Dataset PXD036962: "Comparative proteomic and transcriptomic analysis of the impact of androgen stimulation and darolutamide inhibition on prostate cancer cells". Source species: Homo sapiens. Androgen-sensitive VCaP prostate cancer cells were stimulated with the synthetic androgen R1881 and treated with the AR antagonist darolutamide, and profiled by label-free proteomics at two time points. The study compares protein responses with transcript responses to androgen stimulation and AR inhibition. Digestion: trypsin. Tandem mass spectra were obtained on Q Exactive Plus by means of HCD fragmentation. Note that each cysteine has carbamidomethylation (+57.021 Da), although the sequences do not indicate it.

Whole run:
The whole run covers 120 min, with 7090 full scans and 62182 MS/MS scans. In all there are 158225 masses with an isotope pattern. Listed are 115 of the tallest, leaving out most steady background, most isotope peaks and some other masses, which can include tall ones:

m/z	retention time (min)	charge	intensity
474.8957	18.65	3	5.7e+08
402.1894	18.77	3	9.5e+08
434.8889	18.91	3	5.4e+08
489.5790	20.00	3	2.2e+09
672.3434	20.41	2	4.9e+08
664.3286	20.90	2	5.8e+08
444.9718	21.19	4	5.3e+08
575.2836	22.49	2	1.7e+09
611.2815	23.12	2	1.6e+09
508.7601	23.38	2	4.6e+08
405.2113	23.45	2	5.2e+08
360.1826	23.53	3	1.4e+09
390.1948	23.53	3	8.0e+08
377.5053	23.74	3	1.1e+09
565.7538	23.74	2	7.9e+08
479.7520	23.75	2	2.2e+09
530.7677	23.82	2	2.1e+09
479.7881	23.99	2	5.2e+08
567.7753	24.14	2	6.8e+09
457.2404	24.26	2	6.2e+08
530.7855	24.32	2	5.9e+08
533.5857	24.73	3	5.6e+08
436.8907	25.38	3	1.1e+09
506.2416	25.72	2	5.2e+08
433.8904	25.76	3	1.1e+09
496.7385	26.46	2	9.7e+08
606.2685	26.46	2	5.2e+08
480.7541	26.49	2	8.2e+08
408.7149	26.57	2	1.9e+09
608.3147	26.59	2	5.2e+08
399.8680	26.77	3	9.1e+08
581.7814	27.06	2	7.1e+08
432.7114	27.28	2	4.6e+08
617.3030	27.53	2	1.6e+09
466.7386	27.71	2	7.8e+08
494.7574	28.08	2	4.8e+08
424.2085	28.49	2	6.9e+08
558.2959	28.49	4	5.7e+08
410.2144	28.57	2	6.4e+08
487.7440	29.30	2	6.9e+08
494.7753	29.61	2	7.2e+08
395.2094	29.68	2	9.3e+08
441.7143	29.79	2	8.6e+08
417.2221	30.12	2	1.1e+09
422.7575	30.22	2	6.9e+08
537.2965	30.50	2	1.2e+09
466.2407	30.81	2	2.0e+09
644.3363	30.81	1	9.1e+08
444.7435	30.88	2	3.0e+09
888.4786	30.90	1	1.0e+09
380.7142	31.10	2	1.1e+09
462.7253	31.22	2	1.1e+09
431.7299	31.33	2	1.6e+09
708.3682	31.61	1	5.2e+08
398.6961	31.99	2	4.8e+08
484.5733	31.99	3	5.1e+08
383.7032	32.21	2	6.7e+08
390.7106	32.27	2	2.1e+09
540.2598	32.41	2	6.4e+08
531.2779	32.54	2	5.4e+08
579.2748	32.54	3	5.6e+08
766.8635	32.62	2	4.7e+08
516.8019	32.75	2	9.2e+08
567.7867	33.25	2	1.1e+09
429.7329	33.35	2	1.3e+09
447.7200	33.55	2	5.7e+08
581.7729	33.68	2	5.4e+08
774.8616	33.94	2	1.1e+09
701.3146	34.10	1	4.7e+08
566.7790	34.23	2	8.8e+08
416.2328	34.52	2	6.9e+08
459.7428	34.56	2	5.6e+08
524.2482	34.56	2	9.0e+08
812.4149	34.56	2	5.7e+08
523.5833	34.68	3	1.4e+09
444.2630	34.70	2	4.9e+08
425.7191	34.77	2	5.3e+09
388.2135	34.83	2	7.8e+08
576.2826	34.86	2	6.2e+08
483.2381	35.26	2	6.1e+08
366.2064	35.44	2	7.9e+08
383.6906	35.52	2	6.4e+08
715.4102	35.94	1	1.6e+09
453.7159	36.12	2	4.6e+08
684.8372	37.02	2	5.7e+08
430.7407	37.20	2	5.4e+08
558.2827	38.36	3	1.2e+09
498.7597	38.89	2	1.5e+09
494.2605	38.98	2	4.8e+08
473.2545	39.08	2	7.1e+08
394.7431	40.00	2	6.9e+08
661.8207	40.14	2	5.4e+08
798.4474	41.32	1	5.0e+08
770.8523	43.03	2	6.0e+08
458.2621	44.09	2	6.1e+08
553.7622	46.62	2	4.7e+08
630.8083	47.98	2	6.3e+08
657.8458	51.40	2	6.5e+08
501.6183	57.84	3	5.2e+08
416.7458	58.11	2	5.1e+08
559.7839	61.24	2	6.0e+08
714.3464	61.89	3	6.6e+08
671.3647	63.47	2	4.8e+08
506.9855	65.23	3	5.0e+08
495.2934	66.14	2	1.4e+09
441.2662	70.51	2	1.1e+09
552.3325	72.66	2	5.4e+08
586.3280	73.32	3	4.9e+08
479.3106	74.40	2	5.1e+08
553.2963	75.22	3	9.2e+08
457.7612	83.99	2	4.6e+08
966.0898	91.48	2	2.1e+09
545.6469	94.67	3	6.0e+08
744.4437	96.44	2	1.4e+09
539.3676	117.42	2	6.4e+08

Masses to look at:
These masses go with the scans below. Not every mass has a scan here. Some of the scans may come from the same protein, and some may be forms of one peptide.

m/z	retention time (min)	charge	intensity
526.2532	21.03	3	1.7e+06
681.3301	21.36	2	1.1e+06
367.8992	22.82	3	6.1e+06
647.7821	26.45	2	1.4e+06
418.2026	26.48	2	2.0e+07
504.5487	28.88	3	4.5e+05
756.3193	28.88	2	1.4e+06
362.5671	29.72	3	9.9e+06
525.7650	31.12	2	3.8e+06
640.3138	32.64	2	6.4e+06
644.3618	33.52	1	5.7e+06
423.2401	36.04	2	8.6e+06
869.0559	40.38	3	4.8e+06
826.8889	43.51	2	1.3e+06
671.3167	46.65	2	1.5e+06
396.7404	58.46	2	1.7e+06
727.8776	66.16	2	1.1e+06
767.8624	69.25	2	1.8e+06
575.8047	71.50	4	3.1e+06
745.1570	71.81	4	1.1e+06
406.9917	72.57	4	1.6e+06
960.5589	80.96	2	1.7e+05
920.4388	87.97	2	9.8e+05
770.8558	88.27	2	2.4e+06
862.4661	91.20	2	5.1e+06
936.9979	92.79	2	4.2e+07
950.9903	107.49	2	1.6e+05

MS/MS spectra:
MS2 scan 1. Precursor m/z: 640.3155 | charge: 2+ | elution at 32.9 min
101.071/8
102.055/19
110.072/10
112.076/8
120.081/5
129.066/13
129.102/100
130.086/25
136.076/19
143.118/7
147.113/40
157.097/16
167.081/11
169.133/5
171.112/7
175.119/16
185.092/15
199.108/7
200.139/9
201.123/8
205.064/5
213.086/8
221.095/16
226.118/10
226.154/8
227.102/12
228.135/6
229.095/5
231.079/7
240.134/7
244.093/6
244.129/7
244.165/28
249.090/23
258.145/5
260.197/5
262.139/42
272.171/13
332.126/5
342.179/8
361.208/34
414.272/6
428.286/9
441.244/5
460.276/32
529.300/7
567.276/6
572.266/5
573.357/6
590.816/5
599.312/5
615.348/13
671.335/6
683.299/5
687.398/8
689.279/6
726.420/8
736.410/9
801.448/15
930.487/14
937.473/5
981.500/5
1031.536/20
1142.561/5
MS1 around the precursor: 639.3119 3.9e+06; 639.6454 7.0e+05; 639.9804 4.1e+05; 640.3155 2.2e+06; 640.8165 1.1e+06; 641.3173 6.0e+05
Call: M[Oxidation]TTENNIVVDK [0.99]
Source protein: Tudor domain-containing protein 1 (TDRD1, Q9BXT4)
Peaks accounted for:
102.055,immonium E
129.102,y1-H2O
130.086,y1-NH3
147.113,y1
185.092,b2-CH4SO
221.095,a2
231.079,b2-H2O
244.129,y2-H2O
249.090,b2
262.139,y2
332.126,b3-H2O
342.179,int NNI
361.208,y3
441.244,int NNIV
460.276,y4
573.357,y5
687.398,y6
801.448,y7
930.487,y8
1031.536,y9

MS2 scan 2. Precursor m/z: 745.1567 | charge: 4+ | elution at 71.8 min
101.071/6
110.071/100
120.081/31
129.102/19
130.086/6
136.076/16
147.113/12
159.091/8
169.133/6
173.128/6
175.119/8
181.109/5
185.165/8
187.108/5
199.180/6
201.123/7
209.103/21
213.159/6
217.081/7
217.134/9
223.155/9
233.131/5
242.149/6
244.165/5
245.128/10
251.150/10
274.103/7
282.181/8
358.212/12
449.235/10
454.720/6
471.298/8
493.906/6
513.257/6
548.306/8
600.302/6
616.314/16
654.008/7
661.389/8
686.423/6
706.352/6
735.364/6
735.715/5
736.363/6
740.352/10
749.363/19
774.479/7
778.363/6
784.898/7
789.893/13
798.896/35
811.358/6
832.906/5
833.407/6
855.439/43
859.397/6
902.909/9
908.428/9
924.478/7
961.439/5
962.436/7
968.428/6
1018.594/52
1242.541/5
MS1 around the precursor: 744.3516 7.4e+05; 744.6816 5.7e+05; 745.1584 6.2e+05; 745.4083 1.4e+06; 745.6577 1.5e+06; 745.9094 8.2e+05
Call: HAEQQASRPPPPNSVIHLPFIIVNTSK [0.99]
Source protein: Transcription factor Dp-1 (TFDP1, Q14186)
Peaks accounted for:
101.071,immonium Q
110.071,immonium H
120.081,immonium F
129.102,y1-H2O
130.086,y1-NH3
147.113,y1
181.109,a2
185.165,int VI-CO
187.108,int SV
209.103,b2
213.159,int VI
217.134,int PF-CO
223.155,int IH-CO
245.128,int PF
251.150,int IH
358.212,int LPF
449.235,y4
454.720,b8++
471.298,int LPFI
548.306,y5
600.302,b11++
616.314,b17+++
654.008,b18+++
661.389,y6
740.352,b14-H2O++
749.363,b14++
774.479,y7
789.893,b15-H2O++
798.896,b15++
855.439,b16++
908.428,b8
1018.594,y9

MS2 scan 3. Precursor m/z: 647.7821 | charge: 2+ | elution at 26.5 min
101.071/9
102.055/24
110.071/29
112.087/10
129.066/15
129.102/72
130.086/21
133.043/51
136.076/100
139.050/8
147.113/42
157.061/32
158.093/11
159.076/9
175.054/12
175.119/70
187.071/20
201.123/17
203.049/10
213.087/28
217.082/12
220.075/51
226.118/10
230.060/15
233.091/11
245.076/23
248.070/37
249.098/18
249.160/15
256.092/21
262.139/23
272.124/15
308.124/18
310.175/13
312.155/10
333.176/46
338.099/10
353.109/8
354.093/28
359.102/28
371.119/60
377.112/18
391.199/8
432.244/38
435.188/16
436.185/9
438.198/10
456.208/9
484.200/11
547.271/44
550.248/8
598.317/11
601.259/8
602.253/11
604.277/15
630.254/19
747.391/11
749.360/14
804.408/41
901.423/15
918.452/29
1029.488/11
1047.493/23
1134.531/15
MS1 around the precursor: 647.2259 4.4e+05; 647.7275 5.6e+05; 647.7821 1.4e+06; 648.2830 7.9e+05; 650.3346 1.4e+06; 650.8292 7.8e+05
Call: CSENGTVDVADK [0.99]
Source protein: Tudor domain-containing protein 1 (TDRD1, Q9BXT4)
Peaks accounted for:
102.055,immonium E
129.102,y1-H2O
130.086,y1-NH3
133.043,a1
147.113,y1
220.075,a2
230.060,b2-H2O
248.070,b2
262.139,y2
333.176,y3
359.102,b3-H2O
377.112,b3
432.244,y4
547.271,y5
747.391,y7
804.408,y8
901.423,y9-NH3
918.452,y9
1029.488,y10-H2O
1047.493,y10
1134.531,y11

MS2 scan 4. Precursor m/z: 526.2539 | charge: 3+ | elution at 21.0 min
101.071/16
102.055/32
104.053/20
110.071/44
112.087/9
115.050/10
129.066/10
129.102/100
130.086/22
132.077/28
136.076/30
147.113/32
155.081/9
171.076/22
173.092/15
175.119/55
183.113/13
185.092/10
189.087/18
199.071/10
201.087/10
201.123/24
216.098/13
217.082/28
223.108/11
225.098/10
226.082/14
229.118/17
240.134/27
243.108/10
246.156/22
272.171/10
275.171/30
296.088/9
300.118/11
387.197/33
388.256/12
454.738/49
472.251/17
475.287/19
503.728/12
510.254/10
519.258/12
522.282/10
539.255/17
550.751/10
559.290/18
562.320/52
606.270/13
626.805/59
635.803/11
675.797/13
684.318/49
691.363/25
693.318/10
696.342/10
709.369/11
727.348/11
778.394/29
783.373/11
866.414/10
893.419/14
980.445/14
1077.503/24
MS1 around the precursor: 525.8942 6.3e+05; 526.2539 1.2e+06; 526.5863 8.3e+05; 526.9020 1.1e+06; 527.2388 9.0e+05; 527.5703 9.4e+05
Call: NQEKPSN[Deamidated]SESSLGAK [0.99]
Source protein: Nuclear speckle splicing regulatory protein 1 (NSRP1, Q9H0G5)
Peaks accounted for:
101.071,immonium Q
102.055,immonium E
129.102,y1-H2O
130.086,y1-NH3
147.113,y1
201.123,y2-NH3
225.098,b2-H2O
226.082,b2-NH3
243.108,b2
275.171,y3
300.118,int PSN[Deamidated]
388.256,y4
475.287,y5
539.255,y11++
562.320,y6
691.363,y7
778.394,y8
893.419,y9
980.445,y10
1077.503,y11

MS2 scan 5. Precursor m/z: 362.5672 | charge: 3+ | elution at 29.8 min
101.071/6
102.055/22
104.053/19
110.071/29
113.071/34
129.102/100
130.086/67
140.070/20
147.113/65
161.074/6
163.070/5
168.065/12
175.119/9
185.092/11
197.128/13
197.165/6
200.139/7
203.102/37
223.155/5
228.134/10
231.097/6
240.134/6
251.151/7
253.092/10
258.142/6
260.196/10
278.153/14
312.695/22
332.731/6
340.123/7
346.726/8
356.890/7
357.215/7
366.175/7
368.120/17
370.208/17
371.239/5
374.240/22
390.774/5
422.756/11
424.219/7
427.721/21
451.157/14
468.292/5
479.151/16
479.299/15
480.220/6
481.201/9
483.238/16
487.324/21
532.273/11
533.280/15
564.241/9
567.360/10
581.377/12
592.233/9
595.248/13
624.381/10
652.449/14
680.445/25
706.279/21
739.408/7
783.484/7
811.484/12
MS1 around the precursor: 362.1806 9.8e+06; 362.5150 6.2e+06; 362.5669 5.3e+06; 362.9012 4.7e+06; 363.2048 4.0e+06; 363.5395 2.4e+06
Call: KLTRPLVMK [0.99]
Source protein: Copine-3 (CPNE3, O75131)
Peaks accounted for:
104.053,immonium M
129.102,y1-H2O
130.086,y1-NH3
147.113,y1
278.153,y2
346.726,b6-NH3++
356.890,precursor-NH3+++
371.239,int LTR
422.756,y7++
468.292,int LTRP
479.299,y8++

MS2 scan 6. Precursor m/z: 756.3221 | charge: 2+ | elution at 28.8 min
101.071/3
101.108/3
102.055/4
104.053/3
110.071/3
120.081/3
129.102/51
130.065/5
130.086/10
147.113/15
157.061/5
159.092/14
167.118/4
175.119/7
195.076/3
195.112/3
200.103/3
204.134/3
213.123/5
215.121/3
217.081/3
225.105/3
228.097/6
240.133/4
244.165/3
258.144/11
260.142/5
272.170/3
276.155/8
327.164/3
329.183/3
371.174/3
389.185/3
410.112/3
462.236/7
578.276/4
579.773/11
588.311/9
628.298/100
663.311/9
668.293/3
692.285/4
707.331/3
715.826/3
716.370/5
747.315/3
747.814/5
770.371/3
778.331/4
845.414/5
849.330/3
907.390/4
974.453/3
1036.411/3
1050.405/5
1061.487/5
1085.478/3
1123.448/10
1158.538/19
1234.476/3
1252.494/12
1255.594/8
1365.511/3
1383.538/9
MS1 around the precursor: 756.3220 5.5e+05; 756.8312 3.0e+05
Call: KMESEEDSNWEK [0.99]
Source protein: Golgi phosphoprotein 3-like (GOLPH3L, Q9H4A5)
Peaks accounted for:
101.108,a1
102.055,immonium E
104.053,immonium M
129.102,y1-H2O
130.086,y1-NH3
147.113,y1
159.092,immonium W
258.144,y2-H2O
260.142,b2
276.155,y2
371.174,b3-H2O
389.185,b3
462.236,y3
663.311,y5
747.315,precursor-H2O++
747.814,precursor-NH3++
778.331,y6
849.330,b7
907.390,y7
1036.411,y8
1050.405,b9
1123.448,y9
1234.476,y10-H2O
1252.494,y10
1365.511,b11
1383.538,y11

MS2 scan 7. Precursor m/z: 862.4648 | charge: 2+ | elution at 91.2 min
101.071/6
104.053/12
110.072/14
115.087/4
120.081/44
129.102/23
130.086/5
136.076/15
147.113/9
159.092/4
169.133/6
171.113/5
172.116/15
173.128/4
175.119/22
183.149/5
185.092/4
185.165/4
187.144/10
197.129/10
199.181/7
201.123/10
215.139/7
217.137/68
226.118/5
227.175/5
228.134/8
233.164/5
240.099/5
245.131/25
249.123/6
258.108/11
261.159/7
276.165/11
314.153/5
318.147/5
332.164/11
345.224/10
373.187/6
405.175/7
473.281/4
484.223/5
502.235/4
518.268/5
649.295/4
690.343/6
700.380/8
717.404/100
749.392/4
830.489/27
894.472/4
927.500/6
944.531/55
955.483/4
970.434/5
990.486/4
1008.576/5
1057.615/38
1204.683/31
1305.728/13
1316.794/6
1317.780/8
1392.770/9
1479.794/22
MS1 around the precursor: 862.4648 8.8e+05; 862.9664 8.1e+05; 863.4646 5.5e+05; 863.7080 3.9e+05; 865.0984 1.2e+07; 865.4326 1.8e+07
Call: MISSTFLNLPFQGIR [0.99]
Source protein: Tudor domain-containing protein 1 (TDRD1, Q9BXT4)
Peaks accounted for:
101.071,immonium Q
104.053,immonium M
120.081,immonium F
171.113,int GI
173.128,int IS-CO
175.119,y1
201.123,int IS
217.137,a2
228.134,int LN
233.164,int FL-CO
245.131,b2
249.123,int TF
261.159,int FL
314.153,b3-H2O
332.164,b3
345.224,y3
373.187,int PFQ
473.281,y4
502.235,b5-H2O
649.295,b6-H2O
700.380,y6-NH3
717.404,y6
830.489,y7
927.500,y8-NH3
944.531,y8
1057.615,y9
1204.683,y10
1305.728,y11
1392.770,y12
1479.794,y13

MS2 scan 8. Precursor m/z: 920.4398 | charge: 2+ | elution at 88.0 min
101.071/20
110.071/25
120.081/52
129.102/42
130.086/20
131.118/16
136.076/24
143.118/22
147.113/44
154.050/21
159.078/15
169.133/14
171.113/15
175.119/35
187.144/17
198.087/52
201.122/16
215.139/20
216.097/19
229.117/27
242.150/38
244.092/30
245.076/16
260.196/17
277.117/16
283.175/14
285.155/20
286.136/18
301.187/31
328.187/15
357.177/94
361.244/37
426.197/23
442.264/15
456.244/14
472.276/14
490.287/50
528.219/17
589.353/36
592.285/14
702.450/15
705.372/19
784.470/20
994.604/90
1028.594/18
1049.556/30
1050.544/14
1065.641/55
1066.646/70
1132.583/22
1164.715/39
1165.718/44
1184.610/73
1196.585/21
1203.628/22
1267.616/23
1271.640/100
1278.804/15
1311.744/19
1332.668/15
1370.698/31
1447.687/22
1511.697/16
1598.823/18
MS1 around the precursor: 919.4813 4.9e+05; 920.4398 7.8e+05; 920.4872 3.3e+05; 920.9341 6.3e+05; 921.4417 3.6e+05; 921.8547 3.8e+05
Call: GTGLDEAM[Oxidation]EW[Dioxidation]LVETLK [0.85]; or anything else [0.15]
Source protein: ADP-ribosylation factor-like protein 1 (ARL1, P40616)
Peaks accounted for:
129.102,y1-H2O
130.086,y1-NH3
147.113,y1
159.078,b2
198.087,b3-H2O
216.097,b3
260.196,y2
361.244,y3
426.197,b5-H2O
472.276,y4-H2O
490.287,y4
589.353,y5
702.450,y6
1049.556,y8
1132.583,y9-CH4SO
1196.585,y9
1203.628,y10-CH4SO
1267.616,y10
1332.668,y11-CH4SO
1447.687,y12-CH4SO
1511.697,y12

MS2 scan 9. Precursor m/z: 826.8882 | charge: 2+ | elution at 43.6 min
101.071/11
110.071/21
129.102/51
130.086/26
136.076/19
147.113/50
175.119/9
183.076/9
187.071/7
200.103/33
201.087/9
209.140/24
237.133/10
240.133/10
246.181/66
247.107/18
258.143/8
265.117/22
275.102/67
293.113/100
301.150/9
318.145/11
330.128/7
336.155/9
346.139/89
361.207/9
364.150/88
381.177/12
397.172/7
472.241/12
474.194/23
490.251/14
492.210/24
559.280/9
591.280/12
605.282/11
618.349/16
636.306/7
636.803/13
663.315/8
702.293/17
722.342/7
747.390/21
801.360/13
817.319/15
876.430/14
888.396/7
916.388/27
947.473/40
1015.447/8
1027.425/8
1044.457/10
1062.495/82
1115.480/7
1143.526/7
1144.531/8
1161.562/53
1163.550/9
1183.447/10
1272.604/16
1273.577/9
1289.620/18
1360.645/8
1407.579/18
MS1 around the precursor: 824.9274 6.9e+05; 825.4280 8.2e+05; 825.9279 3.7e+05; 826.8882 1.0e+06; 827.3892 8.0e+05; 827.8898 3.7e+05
Call: [Formyl]-YTAQVDAEEKEDVK [0.90]
Source protein: ATP synthase peripheral stalk subunit d, mitochondrial (ATP5PD, O75947)
Peaks accounted for:
101.071,immonium Q
129.102,y1-H2O
130.086,y1-NH3
136.076,immonium Y
147.113,y1
183.076,int AE-H2O
187.071,int DA
200.103,int AQ
201.087,int AE
240.133,int EK-H2O
246.181,y2
258.143,int EK
265.117,a2
275.102,b2-H2O
293.113,b2
301.150,int TAQ
330.128,int AEE
336.155,a3
346.139,b3-H2O
361.207,y3
364.150,b3
472.241,y4-H2O
474.194,b4-H2O
490.251,y4
492.210,b4
591.280,b5
618.349,y5
636.306,y11-H2O++
636.803,y11-NH3++
747.390,y6
876.430,y7
947.473,y8
1062.495,y9
1144.531,y10-NH3
1161.562,y10
1272.604,y11-NH3
1289.620,y11
1407.579,b12

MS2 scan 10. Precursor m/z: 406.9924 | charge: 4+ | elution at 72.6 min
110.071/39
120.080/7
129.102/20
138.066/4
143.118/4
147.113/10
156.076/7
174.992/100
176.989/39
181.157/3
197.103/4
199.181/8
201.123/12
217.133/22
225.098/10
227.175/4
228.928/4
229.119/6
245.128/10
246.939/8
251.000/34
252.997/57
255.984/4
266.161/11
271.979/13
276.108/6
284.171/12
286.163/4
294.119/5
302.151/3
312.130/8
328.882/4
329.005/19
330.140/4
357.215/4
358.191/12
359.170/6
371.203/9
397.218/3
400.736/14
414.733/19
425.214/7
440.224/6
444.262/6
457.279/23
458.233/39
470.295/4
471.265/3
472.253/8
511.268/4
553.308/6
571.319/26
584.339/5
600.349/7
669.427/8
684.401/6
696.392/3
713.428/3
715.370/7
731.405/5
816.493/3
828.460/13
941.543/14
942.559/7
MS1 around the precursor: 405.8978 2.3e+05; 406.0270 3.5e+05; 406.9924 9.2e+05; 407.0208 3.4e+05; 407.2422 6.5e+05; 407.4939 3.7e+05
Call: PFGGLKDILILSSHK [0.99]
Source protein: Zinc finger protein 638 (ZNF638, Q14966)
Peaks accounted for:
110.071,immonium H
120.080,immonium F
129.102,y1-H2O
147.113,y1
217.133,a2
245.128,b2
266.161,y2-H2O
284.171,y2
286.163,y5++
294.119,int SSH-H2O
302.151,b3
312.130,int SSH
357.215,int LKD
358.191,b7++
359.170,b4
371.203,y3
414.733,b8++
425.214,int LSSH
440.224,y4-H2O
444.262,a5
458.233,y4
470.295,int LKDI
472.253,b5
553.308,y5-H2O
571.319,y5
600.349,b6
684.401,y6
715.370,b7
731.405,b14-NH3++
828.460,b8
941.543,b9

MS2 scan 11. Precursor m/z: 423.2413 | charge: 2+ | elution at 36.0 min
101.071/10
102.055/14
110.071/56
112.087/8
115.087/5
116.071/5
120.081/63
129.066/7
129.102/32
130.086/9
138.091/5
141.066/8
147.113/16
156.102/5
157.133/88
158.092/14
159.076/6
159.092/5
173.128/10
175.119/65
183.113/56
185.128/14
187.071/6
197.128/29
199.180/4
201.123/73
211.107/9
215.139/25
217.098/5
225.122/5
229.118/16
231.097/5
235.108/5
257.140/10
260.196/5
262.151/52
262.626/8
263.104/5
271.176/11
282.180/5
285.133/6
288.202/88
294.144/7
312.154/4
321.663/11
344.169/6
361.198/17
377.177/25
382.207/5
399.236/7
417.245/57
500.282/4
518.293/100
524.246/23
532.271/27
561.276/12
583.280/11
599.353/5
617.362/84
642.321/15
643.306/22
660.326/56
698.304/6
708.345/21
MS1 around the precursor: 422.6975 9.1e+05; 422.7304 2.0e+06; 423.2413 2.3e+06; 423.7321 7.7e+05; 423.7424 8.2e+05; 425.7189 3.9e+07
Call: EVVTEIR [0.99]
Source protein: RNA-binding protein NOB1 (NOB1, Q9ULX3)
Peaks accounted for:
102.055,a1
112.087,immonium R-NH3
158.092,y1-NH3
175.119,y1
201.123,a2
211.107,b2-H2O
229.118,b2
271.176,y2-NH3
288.202,y2
399.236,y3-H2O
417.245,y3
500.282,y4-H2O
518.293,y4
599.353,y5-H2O
617.362,y5

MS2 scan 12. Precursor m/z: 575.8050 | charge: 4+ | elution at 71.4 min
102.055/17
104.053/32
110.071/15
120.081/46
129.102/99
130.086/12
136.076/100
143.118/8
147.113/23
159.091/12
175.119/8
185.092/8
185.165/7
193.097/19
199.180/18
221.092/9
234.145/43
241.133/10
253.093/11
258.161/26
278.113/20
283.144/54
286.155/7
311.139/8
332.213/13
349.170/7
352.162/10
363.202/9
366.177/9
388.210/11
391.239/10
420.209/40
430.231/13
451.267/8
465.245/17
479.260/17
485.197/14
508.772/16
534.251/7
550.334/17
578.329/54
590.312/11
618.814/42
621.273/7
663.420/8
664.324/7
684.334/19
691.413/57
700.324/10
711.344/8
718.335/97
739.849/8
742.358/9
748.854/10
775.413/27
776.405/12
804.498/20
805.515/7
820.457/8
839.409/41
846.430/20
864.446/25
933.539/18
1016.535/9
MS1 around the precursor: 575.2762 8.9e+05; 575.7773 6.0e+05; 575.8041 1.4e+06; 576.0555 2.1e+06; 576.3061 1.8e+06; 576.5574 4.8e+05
Call: LLDHVLIEMGYGLKPSGQDSK [0.99]
Source protein: Tudor domain-containing protein 1 (TDRD1, Q9BXT4)
Peaks accounted for:
102.055,immonium E
104.053,immonium M
110.071,immonium H
129.102,y1-H2O
130.086,y1-NH3
136.076,immonium Y
147.113,y1
185.092,int PS
193.097,int GY-CO
199.180,a2
221.092,int GY
234.145,y2
253.093,int DH
278.113,int GYG
349.170,y3
352.162,int DHV
366.177,int LDH
451.267,a4
465.245,int LDHV
479.260,b4
485.197,int PSGQD
508.772,y10++
534.251,y5
550.334,a5
578.329,b5
618.814,y12++
663.420,a6
684.334,y13++
691.413,b6
700.324,y7-H2O
718.335,y7
739.849,y14-H2O++
748.854,y14++
804.498,b7
846.430,y8
933.539,b8
1016.535,y10

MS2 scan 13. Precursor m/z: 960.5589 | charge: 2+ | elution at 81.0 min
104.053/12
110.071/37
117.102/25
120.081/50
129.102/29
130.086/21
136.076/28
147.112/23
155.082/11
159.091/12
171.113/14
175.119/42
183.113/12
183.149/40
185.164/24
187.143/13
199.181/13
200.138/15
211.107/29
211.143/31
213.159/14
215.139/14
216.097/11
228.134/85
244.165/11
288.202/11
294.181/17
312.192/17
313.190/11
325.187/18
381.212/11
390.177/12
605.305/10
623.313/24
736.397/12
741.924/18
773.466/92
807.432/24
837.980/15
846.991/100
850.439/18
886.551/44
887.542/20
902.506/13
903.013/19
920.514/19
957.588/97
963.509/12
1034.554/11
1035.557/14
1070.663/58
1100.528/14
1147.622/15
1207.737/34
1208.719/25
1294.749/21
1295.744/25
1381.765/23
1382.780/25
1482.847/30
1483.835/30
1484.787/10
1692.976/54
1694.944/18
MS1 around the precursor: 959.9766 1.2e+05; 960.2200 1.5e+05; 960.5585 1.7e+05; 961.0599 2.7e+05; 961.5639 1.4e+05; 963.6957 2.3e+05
Call: VQPITSSHLALPFQIIR [0.99]
Source protein: Tudor domain-containing protein 1 (TDRD1, Q9BXT4)
Peaks accounted for:
110.071,immonium H
120.081,immonium F
175.119,y1
183.149,int PI-CO
187.143,int IT-CO
200.138,a2
211.107,b2-NH3
211.143,int PI
215.139,int IT
228.134,b2
288.202,y2
294.181,int PIT-H2O
312.192,int PIT
325.187,b3
623.313,int PITSSH
741.924,y13++
773.466,y6
837.980,y15-H2O++
846.991,y15++
850.439,b8
886.551,y7
902.506,y16-NH3++
903.013,y16-NH3++ M+1
957.588,y8
963.509,b9
1034.554,b10
1035.557,b10 M+1
1070.663,y9
1207.737,y10
1294.749,y11
1295.744,y11 M+1
1482.847,y13
1692.976,y15

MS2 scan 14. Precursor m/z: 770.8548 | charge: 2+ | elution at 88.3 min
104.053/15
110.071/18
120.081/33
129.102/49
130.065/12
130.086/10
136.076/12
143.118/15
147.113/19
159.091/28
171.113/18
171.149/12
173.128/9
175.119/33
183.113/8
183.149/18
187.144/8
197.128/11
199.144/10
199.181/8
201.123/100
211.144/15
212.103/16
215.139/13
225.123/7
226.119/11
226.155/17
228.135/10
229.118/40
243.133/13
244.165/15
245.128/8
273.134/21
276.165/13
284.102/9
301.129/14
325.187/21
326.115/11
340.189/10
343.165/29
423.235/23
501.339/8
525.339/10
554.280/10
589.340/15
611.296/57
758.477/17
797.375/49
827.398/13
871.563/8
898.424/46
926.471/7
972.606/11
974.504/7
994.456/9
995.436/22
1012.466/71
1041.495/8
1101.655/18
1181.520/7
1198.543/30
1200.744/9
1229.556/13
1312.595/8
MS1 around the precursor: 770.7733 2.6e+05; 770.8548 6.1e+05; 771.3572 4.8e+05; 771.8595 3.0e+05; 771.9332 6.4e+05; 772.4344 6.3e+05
Call: DLNWNTWGMFTR [0.99]
Source protein: Sucrase-isomaltase, intestinal (SI, P14410)
Peaks accounted for:
104.053,immonium M
120.081,immonium F
159.091,immonium W
175.119,y1
201.123,a2
228.135,int LN
229.118,b2
273.134,int NW-CO
276.165,y2
301.129,int NW
343.165,b3
423.235,y3
554.280,y4
611.296,y5
797.375,y6
898.424,y7
994.456,y8-H2O
995.436,y8-NH3
1012.466,y8
1181.520,y9-NH3
1198.543,y9
1312.595,y10

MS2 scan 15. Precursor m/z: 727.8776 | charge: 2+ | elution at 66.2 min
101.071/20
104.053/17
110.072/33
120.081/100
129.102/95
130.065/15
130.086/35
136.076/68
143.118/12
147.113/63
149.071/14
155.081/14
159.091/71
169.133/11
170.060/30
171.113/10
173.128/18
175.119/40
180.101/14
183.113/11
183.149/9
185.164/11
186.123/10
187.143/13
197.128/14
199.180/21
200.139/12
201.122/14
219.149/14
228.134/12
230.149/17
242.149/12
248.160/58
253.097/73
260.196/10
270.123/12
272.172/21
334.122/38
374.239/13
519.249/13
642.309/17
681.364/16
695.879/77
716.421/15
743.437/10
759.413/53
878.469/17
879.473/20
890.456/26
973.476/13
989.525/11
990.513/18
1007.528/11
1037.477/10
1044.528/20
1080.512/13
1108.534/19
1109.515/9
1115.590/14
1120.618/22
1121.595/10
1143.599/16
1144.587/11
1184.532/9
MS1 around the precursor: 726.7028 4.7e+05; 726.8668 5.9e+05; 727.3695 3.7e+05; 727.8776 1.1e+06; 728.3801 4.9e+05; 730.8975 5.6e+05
Call: RLNIFDMM[Oxidation]AVTK [0.95]
Source protein: Small ribosomal subunit protein mS31 (MRPS31, Q92665)
Peaks accounted for:
104.053,immonium M
120.081,immonium F
129.102,y1-H2O
130.086,y1-NH3
147.113,y1
230.149,y2-H2O
248.160,y2
519.249,b8++
695.879,precursor-CH4SO++
759.413,b6
890.456,b7
1007.528,y9-CH4SO
1044.528,b9-CH4SO
1108.534,b9
1143.599,b10-CH4SO

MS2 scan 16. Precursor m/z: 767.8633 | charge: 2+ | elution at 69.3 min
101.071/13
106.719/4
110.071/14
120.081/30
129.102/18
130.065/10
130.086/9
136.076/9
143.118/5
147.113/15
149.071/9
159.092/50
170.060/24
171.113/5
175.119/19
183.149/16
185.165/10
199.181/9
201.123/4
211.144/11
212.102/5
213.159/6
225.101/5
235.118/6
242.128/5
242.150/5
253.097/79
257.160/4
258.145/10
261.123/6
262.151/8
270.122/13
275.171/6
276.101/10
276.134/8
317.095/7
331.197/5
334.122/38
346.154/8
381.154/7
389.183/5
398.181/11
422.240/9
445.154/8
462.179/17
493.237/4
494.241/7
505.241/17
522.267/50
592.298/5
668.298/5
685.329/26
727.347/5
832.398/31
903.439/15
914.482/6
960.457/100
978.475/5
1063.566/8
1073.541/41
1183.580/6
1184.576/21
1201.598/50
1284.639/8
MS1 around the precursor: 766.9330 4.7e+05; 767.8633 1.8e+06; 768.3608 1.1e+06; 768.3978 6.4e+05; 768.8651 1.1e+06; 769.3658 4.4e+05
Call: WM[Oxidation]QLGAFYPYSR [0.99]
Source protein: Sucrase-isomaltase, intestinal (SI, P14410)
Peaks accounted for:
101.071,immonium Q
120.081,immonium F
136.076,immonium Y
143.118,int LG-CO
159.092,immonium W
171.113,int LG
175.119,y1
242.150,int QL
261.123,int YP
262.151,y2
270.122,b2-CH4SO
276.101,int M[Oxidation]Q
276.134,int GAF
334.122,b2
389.183,int M[Oxidation]QL
398.181,b3-CH4SO
445.154,b3-NH3
462.179,b3
505.241,y4-NH3
522.267,y4
592.298,y10-H2O++
668.298,y5-NH3
685.329,y5
832.398,y6
903.439,y7
960.457,y8
1073.541,y9
1183.580,y10-H2O
1184.576,y10-NH3
1201.598,y10
1284.639,y11-CH4SO

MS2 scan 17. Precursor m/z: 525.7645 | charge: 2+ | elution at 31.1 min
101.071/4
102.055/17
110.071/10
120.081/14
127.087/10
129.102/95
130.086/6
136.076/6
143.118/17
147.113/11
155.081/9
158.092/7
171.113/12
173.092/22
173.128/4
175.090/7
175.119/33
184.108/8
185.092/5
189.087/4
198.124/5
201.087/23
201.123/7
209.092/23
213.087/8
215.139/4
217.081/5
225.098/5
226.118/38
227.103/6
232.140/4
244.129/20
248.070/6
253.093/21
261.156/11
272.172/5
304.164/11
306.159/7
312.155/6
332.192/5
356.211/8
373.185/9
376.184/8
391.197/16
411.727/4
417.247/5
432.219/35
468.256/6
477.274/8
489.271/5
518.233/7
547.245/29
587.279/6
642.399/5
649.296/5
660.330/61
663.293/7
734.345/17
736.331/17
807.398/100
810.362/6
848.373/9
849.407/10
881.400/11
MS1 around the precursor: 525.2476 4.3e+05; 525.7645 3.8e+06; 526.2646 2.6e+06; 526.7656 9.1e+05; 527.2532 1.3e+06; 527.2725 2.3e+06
Call: DKFLDQER [0.99]
Source protein: Nuclear speckle splicing regulatory protein 1 (NSRP1, Q9H0G5)
Peaks accounted for:
101.071,immonium Q
102.055,immonium E
120.081,immonium F
158.092,y1-NH3
175.119,y1
226.118,b2-H2O
227.103,b2-NH3
244.129,b2
304.164,y2
373.185,b3-H2O
376.184,int FLD
391.197,b3
432.219,y3
547.245,y4
660.330,y5
807.398,y6
Likely interfering peptide: AVAFSEDGQK (2+, m/z 526.26): y1 147.113, b2 171.113, y3 332.192, y6 663.293, y7 810.362, y8 881.400

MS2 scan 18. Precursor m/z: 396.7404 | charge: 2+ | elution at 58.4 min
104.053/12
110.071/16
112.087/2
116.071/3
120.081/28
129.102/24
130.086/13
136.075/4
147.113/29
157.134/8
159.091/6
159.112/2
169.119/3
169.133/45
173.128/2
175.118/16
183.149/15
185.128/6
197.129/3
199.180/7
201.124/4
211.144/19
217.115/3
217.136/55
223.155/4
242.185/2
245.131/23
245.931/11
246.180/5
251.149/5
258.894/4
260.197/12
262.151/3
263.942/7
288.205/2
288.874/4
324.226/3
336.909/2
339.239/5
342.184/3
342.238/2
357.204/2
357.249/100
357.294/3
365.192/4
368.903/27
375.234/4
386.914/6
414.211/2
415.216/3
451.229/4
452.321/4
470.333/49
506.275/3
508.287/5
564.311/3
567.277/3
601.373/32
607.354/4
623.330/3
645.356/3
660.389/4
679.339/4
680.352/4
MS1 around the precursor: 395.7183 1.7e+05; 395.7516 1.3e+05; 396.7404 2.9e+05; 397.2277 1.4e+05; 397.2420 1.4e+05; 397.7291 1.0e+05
Call: none found

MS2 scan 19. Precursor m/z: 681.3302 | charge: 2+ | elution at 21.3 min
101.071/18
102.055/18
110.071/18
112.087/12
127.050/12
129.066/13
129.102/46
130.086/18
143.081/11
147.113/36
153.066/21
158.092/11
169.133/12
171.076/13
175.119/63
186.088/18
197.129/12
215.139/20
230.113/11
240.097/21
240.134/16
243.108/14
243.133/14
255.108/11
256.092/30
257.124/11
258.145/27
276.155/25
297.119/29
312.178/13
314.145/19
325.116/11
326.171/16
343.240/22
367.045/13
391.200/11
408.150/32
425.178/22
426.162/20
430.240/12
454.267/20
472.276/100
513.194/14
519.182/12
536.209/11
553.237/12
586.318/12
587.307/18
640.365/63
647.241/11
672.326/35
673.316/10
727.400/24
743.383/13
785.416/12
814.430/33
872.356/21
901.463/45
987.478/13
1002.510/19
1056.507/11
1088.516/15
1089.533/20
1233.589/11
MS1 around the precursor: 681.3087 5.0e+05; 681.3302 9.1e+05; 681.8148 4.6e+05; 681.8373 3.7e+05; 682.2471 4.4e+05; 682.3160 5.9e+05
Call: QGSSTSSSPAPVEK [0.99]
Source protein: Protein MON2 homolog (MON2, Q7Z3U7)
Peaks accounted for:
101.071,a1
102.055,immonium E
129.102,y1-H2O
130.086,y1-NH3
147.113,y1
158.092,a2
169.133,int PV-CO
186.088,b2
197.129,int PV
255.108,b3-H2O
256.092,b3-NH3
258.145,y2-H2O
276.155,y2
326.171,int PVE
454.267,y4-H2O
472.276,y4
640.365,y6
672.326,precursor-H2O++
727.400,y7
814.430,y8
901.463,y9
1002.510,y10
1089.533,y11
1233.589,y13

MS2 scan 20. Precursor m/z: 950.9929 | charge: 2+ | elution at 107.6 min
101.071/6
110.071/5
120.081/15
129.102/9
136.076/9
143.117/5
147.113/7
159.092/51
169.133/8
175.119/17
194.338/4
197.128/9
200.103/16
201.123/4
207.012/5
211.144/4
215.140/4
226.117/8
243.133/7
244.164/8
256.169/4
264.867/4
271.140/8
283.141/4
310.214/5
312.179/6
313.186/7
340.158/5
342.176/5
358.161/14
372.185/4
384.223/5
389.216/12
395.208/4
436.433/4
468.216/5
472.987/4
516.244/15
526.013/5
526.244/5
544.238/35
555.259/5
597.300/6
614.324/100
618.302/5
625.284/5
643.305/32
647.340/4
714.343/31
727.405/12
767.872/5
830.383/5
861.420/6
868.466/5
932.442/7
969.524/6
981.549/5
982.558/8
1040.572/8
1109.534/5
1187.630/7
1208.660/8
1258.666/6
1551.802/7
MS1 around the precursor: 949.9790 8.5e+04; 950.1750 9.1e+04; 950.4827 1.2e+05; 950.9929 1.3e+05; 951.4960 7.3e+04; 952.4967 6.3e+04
Call: [Formyl]-TIDWVAFAEIIPQNQK [0.90]
Source protein: ATP synthase peripheral stalk subunit d, mitochondrial (ATP5PD, O75947)
Peaks accounted for:
101.071,immonium Q
120.081,immonium F
129.102,y1-H2O
147.113,y1
159.092,immonium W
211.144,int IP
215.140,a2
226.117,int PQ
243.133,b2
340.158,int PQN
358.161,b3
372.185,y3-NH3
389.216,y3
468.216,int PQNQ
516.244,a4
544.238,b4
597.300,y5-NH3
614.324,y5
643.305,b5
714.343,b6
727.405,y6
861.420,b7
932.442,b8
969.524,y8
1040.572,y9
1187.630,y10
1258.666,y11

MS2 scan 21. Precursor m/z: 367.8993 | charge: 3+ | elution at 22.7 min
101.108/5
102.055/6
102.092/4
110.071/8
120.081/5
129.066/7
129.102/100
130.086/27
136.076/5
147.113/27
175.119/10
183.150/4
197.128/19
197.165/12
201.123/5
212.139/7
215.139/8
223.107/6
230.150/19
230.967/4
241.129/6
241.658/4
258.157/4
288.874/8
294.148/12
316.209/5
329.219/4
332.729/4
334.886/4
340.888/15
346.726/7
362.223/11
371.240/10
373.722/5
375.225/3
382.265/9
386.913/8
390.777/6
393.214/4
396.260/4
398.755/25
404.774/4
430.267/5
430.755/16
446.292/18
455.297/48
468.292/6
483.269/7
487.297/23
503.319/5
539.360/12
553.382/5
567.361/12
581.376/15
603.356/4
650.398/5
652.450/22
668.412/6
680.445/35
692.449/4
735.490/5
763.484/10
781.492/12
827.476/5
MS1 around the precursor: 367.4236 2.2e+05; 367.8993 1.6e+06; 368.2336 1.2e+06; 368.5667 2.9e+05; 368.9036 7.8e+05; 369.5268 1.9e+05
Compared with scan 5, the neutral mass is about 16.00 Da heavier. The peaks in common include that scan's y1. Moved by the same mass, divided by the ion's charge: that scan's y2 to 294.148, y7++ to 430.755, y8++ to 487.297.
Call: KLTRPLVM[Oxidation]K [0.99]
Source protein: Copine-3 (CPNE3, O75131)
Peaks accounted for:
101.108,a1
129.102,y1-H2O
130.086,y1-NH3
147.113,y1
230.150,y2-CH4SO
241.658,b4-NH3++
294.148,y2
329.219,y3-CH4SO
346.726,b6-NH3++
362.223,precursor-NH3+++
371.240,int LTR
393.214,y3
396.260,b7-NH3++
398.755,y7-CH4SO++
404.774,b7++
430.755,y7++
455.297,y8-CH4SO++
468.292,int LTRP
487.297,y8++
603.356,y5
692.449,b6-NH3

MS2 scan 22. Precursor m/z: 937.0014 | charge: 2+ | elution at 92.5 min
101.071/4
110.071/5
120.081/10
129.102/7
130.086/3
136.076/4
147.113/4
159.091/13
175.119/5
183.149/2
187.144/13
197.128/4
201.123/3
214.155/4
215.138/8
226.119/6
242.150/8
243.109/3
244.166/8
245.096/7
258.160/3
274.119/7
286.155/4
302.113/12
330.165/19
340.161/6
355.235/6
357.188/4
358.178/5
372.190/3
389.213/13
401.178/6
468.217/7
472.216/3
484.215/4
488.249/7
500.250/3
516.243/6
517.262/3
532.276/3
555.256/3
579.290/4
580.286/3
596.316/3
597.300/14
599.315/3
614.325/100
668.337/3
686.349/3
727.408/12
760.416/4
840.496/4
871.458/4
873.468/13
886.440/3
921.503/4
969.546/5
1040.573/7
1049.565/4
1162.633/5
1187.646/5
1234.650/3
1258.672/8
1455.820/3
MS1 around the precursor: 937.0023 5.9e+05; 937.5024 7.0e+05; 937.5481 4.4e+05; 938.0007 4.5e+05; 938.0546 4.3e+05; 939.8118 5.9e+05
Compared with scan 20, this peptide measures about 27.98 Da lighter. Shared peaks include that scan's y1, y3, y5, y6, y9, y10 and y11. Shifted by that mass: that scan's b4 to 516.243, b6 to 686.349.
Call: TIDWVAFAEIIPQNQK [0.99]
Source protein: ATP synthase peripheral stalk subunit d, mitochondrial (ATP5PD, O75947)
Peaks accounted for:
101.071,immonium Q
120.081,immonium F
129.102,y1-H2O
130.086,y1-NH3
147.113,y1
159.091,immonium W
187.144,a2
197.128,b2-H2O
215.138,b2
226.119,int PQ
243.109,int QN
258.160,int WV-CO
274.119,int DW-CO
286.155,int WV
302.113,int DW
330.165,b3
340.161,int PQN
372.190,y3-NH3
389.213,y3
468.217,int PQNQ
472.216,int DWVA
488.249,a4
500.250,y4-NH3
516.243,b4
597.300,b5-H2O
614.325,y5
668.337,b6-H2O
686.349,b6
727.408,y6
840.496,y7
886.440,b8-H2O
1040.573,y9
1187.646,y10
1258.672,y11

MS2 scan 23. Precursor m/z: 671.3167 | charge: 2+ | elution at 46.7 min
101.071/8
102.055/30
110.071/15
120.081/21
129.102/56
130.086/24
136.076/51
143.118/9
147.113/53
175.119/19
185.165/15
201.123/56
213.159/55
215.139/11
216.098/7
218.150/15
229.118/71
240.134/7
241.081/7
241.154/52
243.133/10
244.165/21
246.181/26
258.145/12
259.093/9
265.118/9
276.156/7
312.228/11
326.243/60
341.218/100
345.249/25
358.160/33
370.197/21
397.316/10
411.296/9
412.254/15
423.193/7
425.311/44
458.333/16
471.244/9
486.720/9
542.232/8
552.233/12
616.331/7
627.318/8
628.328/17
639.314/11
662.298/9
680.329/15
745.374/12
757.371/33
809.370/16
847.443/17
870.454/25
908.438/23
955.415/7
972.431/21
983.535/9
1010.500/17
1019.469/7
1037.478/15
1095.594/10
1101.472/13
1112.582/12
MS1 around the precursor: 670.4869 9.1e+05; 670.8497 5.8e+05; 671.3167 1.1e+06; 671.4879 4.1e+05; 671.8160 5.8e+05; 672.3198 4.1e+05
Call: [Formyl]-IVEYEKEM[Oxidation]EK [0.85]; or anything else [0.15]
Source protein: ATP synthase peripheral stalk subunit d, mitochondrial (ATP5PD, O75947)
Peaks accounted for:
102.055,immonium E
129.102,y1-H2O
130.086,y1-NH3
136.076,immonium Y
147.113,y1
213.159,a2
241.154,b2
258.145,y2-H2O
276.156,y2
370.197,b3
423.193,y3
486.720,y7++
542.232,y8-H2O++
552.233,y4
616.331,y5-CH4SO
639.314,precursor-CH4SO++
662.298,b5
680.329,y5
745.374,y6-CH4SO
809.370,y6
908.438,y7-CH4SO
955.415,y7-NH3
972.431,y7
1037.478,y8-CH4SO
1101.472,y8

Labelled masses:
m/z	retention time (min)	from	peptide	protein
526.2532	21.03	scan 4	NQEKPSN[Deamidated]SESSLGAK	NSRP1
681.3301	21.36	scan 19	QGSSTSSSPAPVEK	MON2
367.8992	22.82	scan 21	KLTRPLVM[Oxidation]K	CPNE3
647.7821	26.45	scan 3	CSENGTVDVADK	TDRD1
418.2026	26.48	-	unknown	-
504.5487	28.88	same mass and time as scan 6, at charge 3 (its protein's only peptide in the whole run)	KMESEEDSNWEK	GOLPH3L (rests on one peptide)
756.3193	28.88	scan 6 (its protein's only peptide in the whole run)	KMESEEDSNWEK	GOLPH3L (rests on one peptide)
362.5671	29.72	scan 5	KLTRPLVMK	CPNE3
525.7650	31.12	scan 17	DKFLDQER	NSRP1
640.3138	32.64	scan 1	M[Oxidation]TTENNIVVDK	TDRD1
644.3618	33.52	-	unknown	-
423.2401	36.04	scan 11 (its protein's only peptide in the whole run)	EVVTEIR	NOB1 (rests on one peptide)
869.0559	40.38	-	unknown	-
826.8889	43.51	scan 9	[Formyl]-YTAQVDAEEKEDVK	ATP5PD
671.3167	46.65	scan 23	[Formyl]-IVEYEKEM[Oxidation]EK	ATP5PD
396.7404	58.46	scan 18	unknown	-
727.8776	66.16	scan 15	RLNIFDMM[Oxidation]AVTK	MRPS31
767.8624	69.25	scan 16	WM[Oxidation]QLGAFYPYSR	SI
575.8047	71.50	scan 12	LLDHVLIEMGYGLKPSGQDSK	TDRD1
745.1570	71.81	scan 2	HAEQQASRPPPPNSVIHLPFIIVNTSK	TFDP1
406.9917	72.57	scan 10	PFGGLKDILILSSHK	ZNF638
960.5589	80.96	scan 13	VQPITSSHLALPFQIIR	TDRD1
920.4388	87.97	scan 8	GTGLDEAM[Oxidation]EW[Dioxidation]LVETLK	ARL1
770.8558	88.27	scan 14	DLNWNTWGMFTR	SI
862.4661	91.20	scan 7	MISSTFLNLPFQGIR	TDRD1
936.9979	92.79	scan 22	TIDWVAFAEIIPQNQK	ATP5PD
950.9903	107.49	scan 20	[Formyl]-TIDWVAFAEIIPQNQK	ATP5PD

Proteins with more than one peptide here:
- Scans 1, 3, 7, 12 and 13: 5 peptides of Tudor domain-containing protein 1 (TDRD1, Q9BXT4). These scans cover residues 435-455, 470-480, 813-827, 1038-1054 and 1103-1114 of its 1180 residues.
- Scans 4 and 17: 2 peptides of Nuclear speckle splicing regulatory protein 1 (NSRP1, Q9H0G5). These scans cover residues 464-471 and 485-499 of its 558 residues.
- Scans 9, 20, 22 and 23: 3 peptides of ATP synthase peripheral stalk subunit d, mitochondrial (ATP5PD, O75947). These scans cover residues 10-25, 86-99 and 112-121 of its 161 residues.
- Scans 14 and 16: 2 peptides of Sucrase-isomaltase, intestinal (SI, P14410). These scans cover residues 1125-1136 and 1545-1556 of its 1827 residues.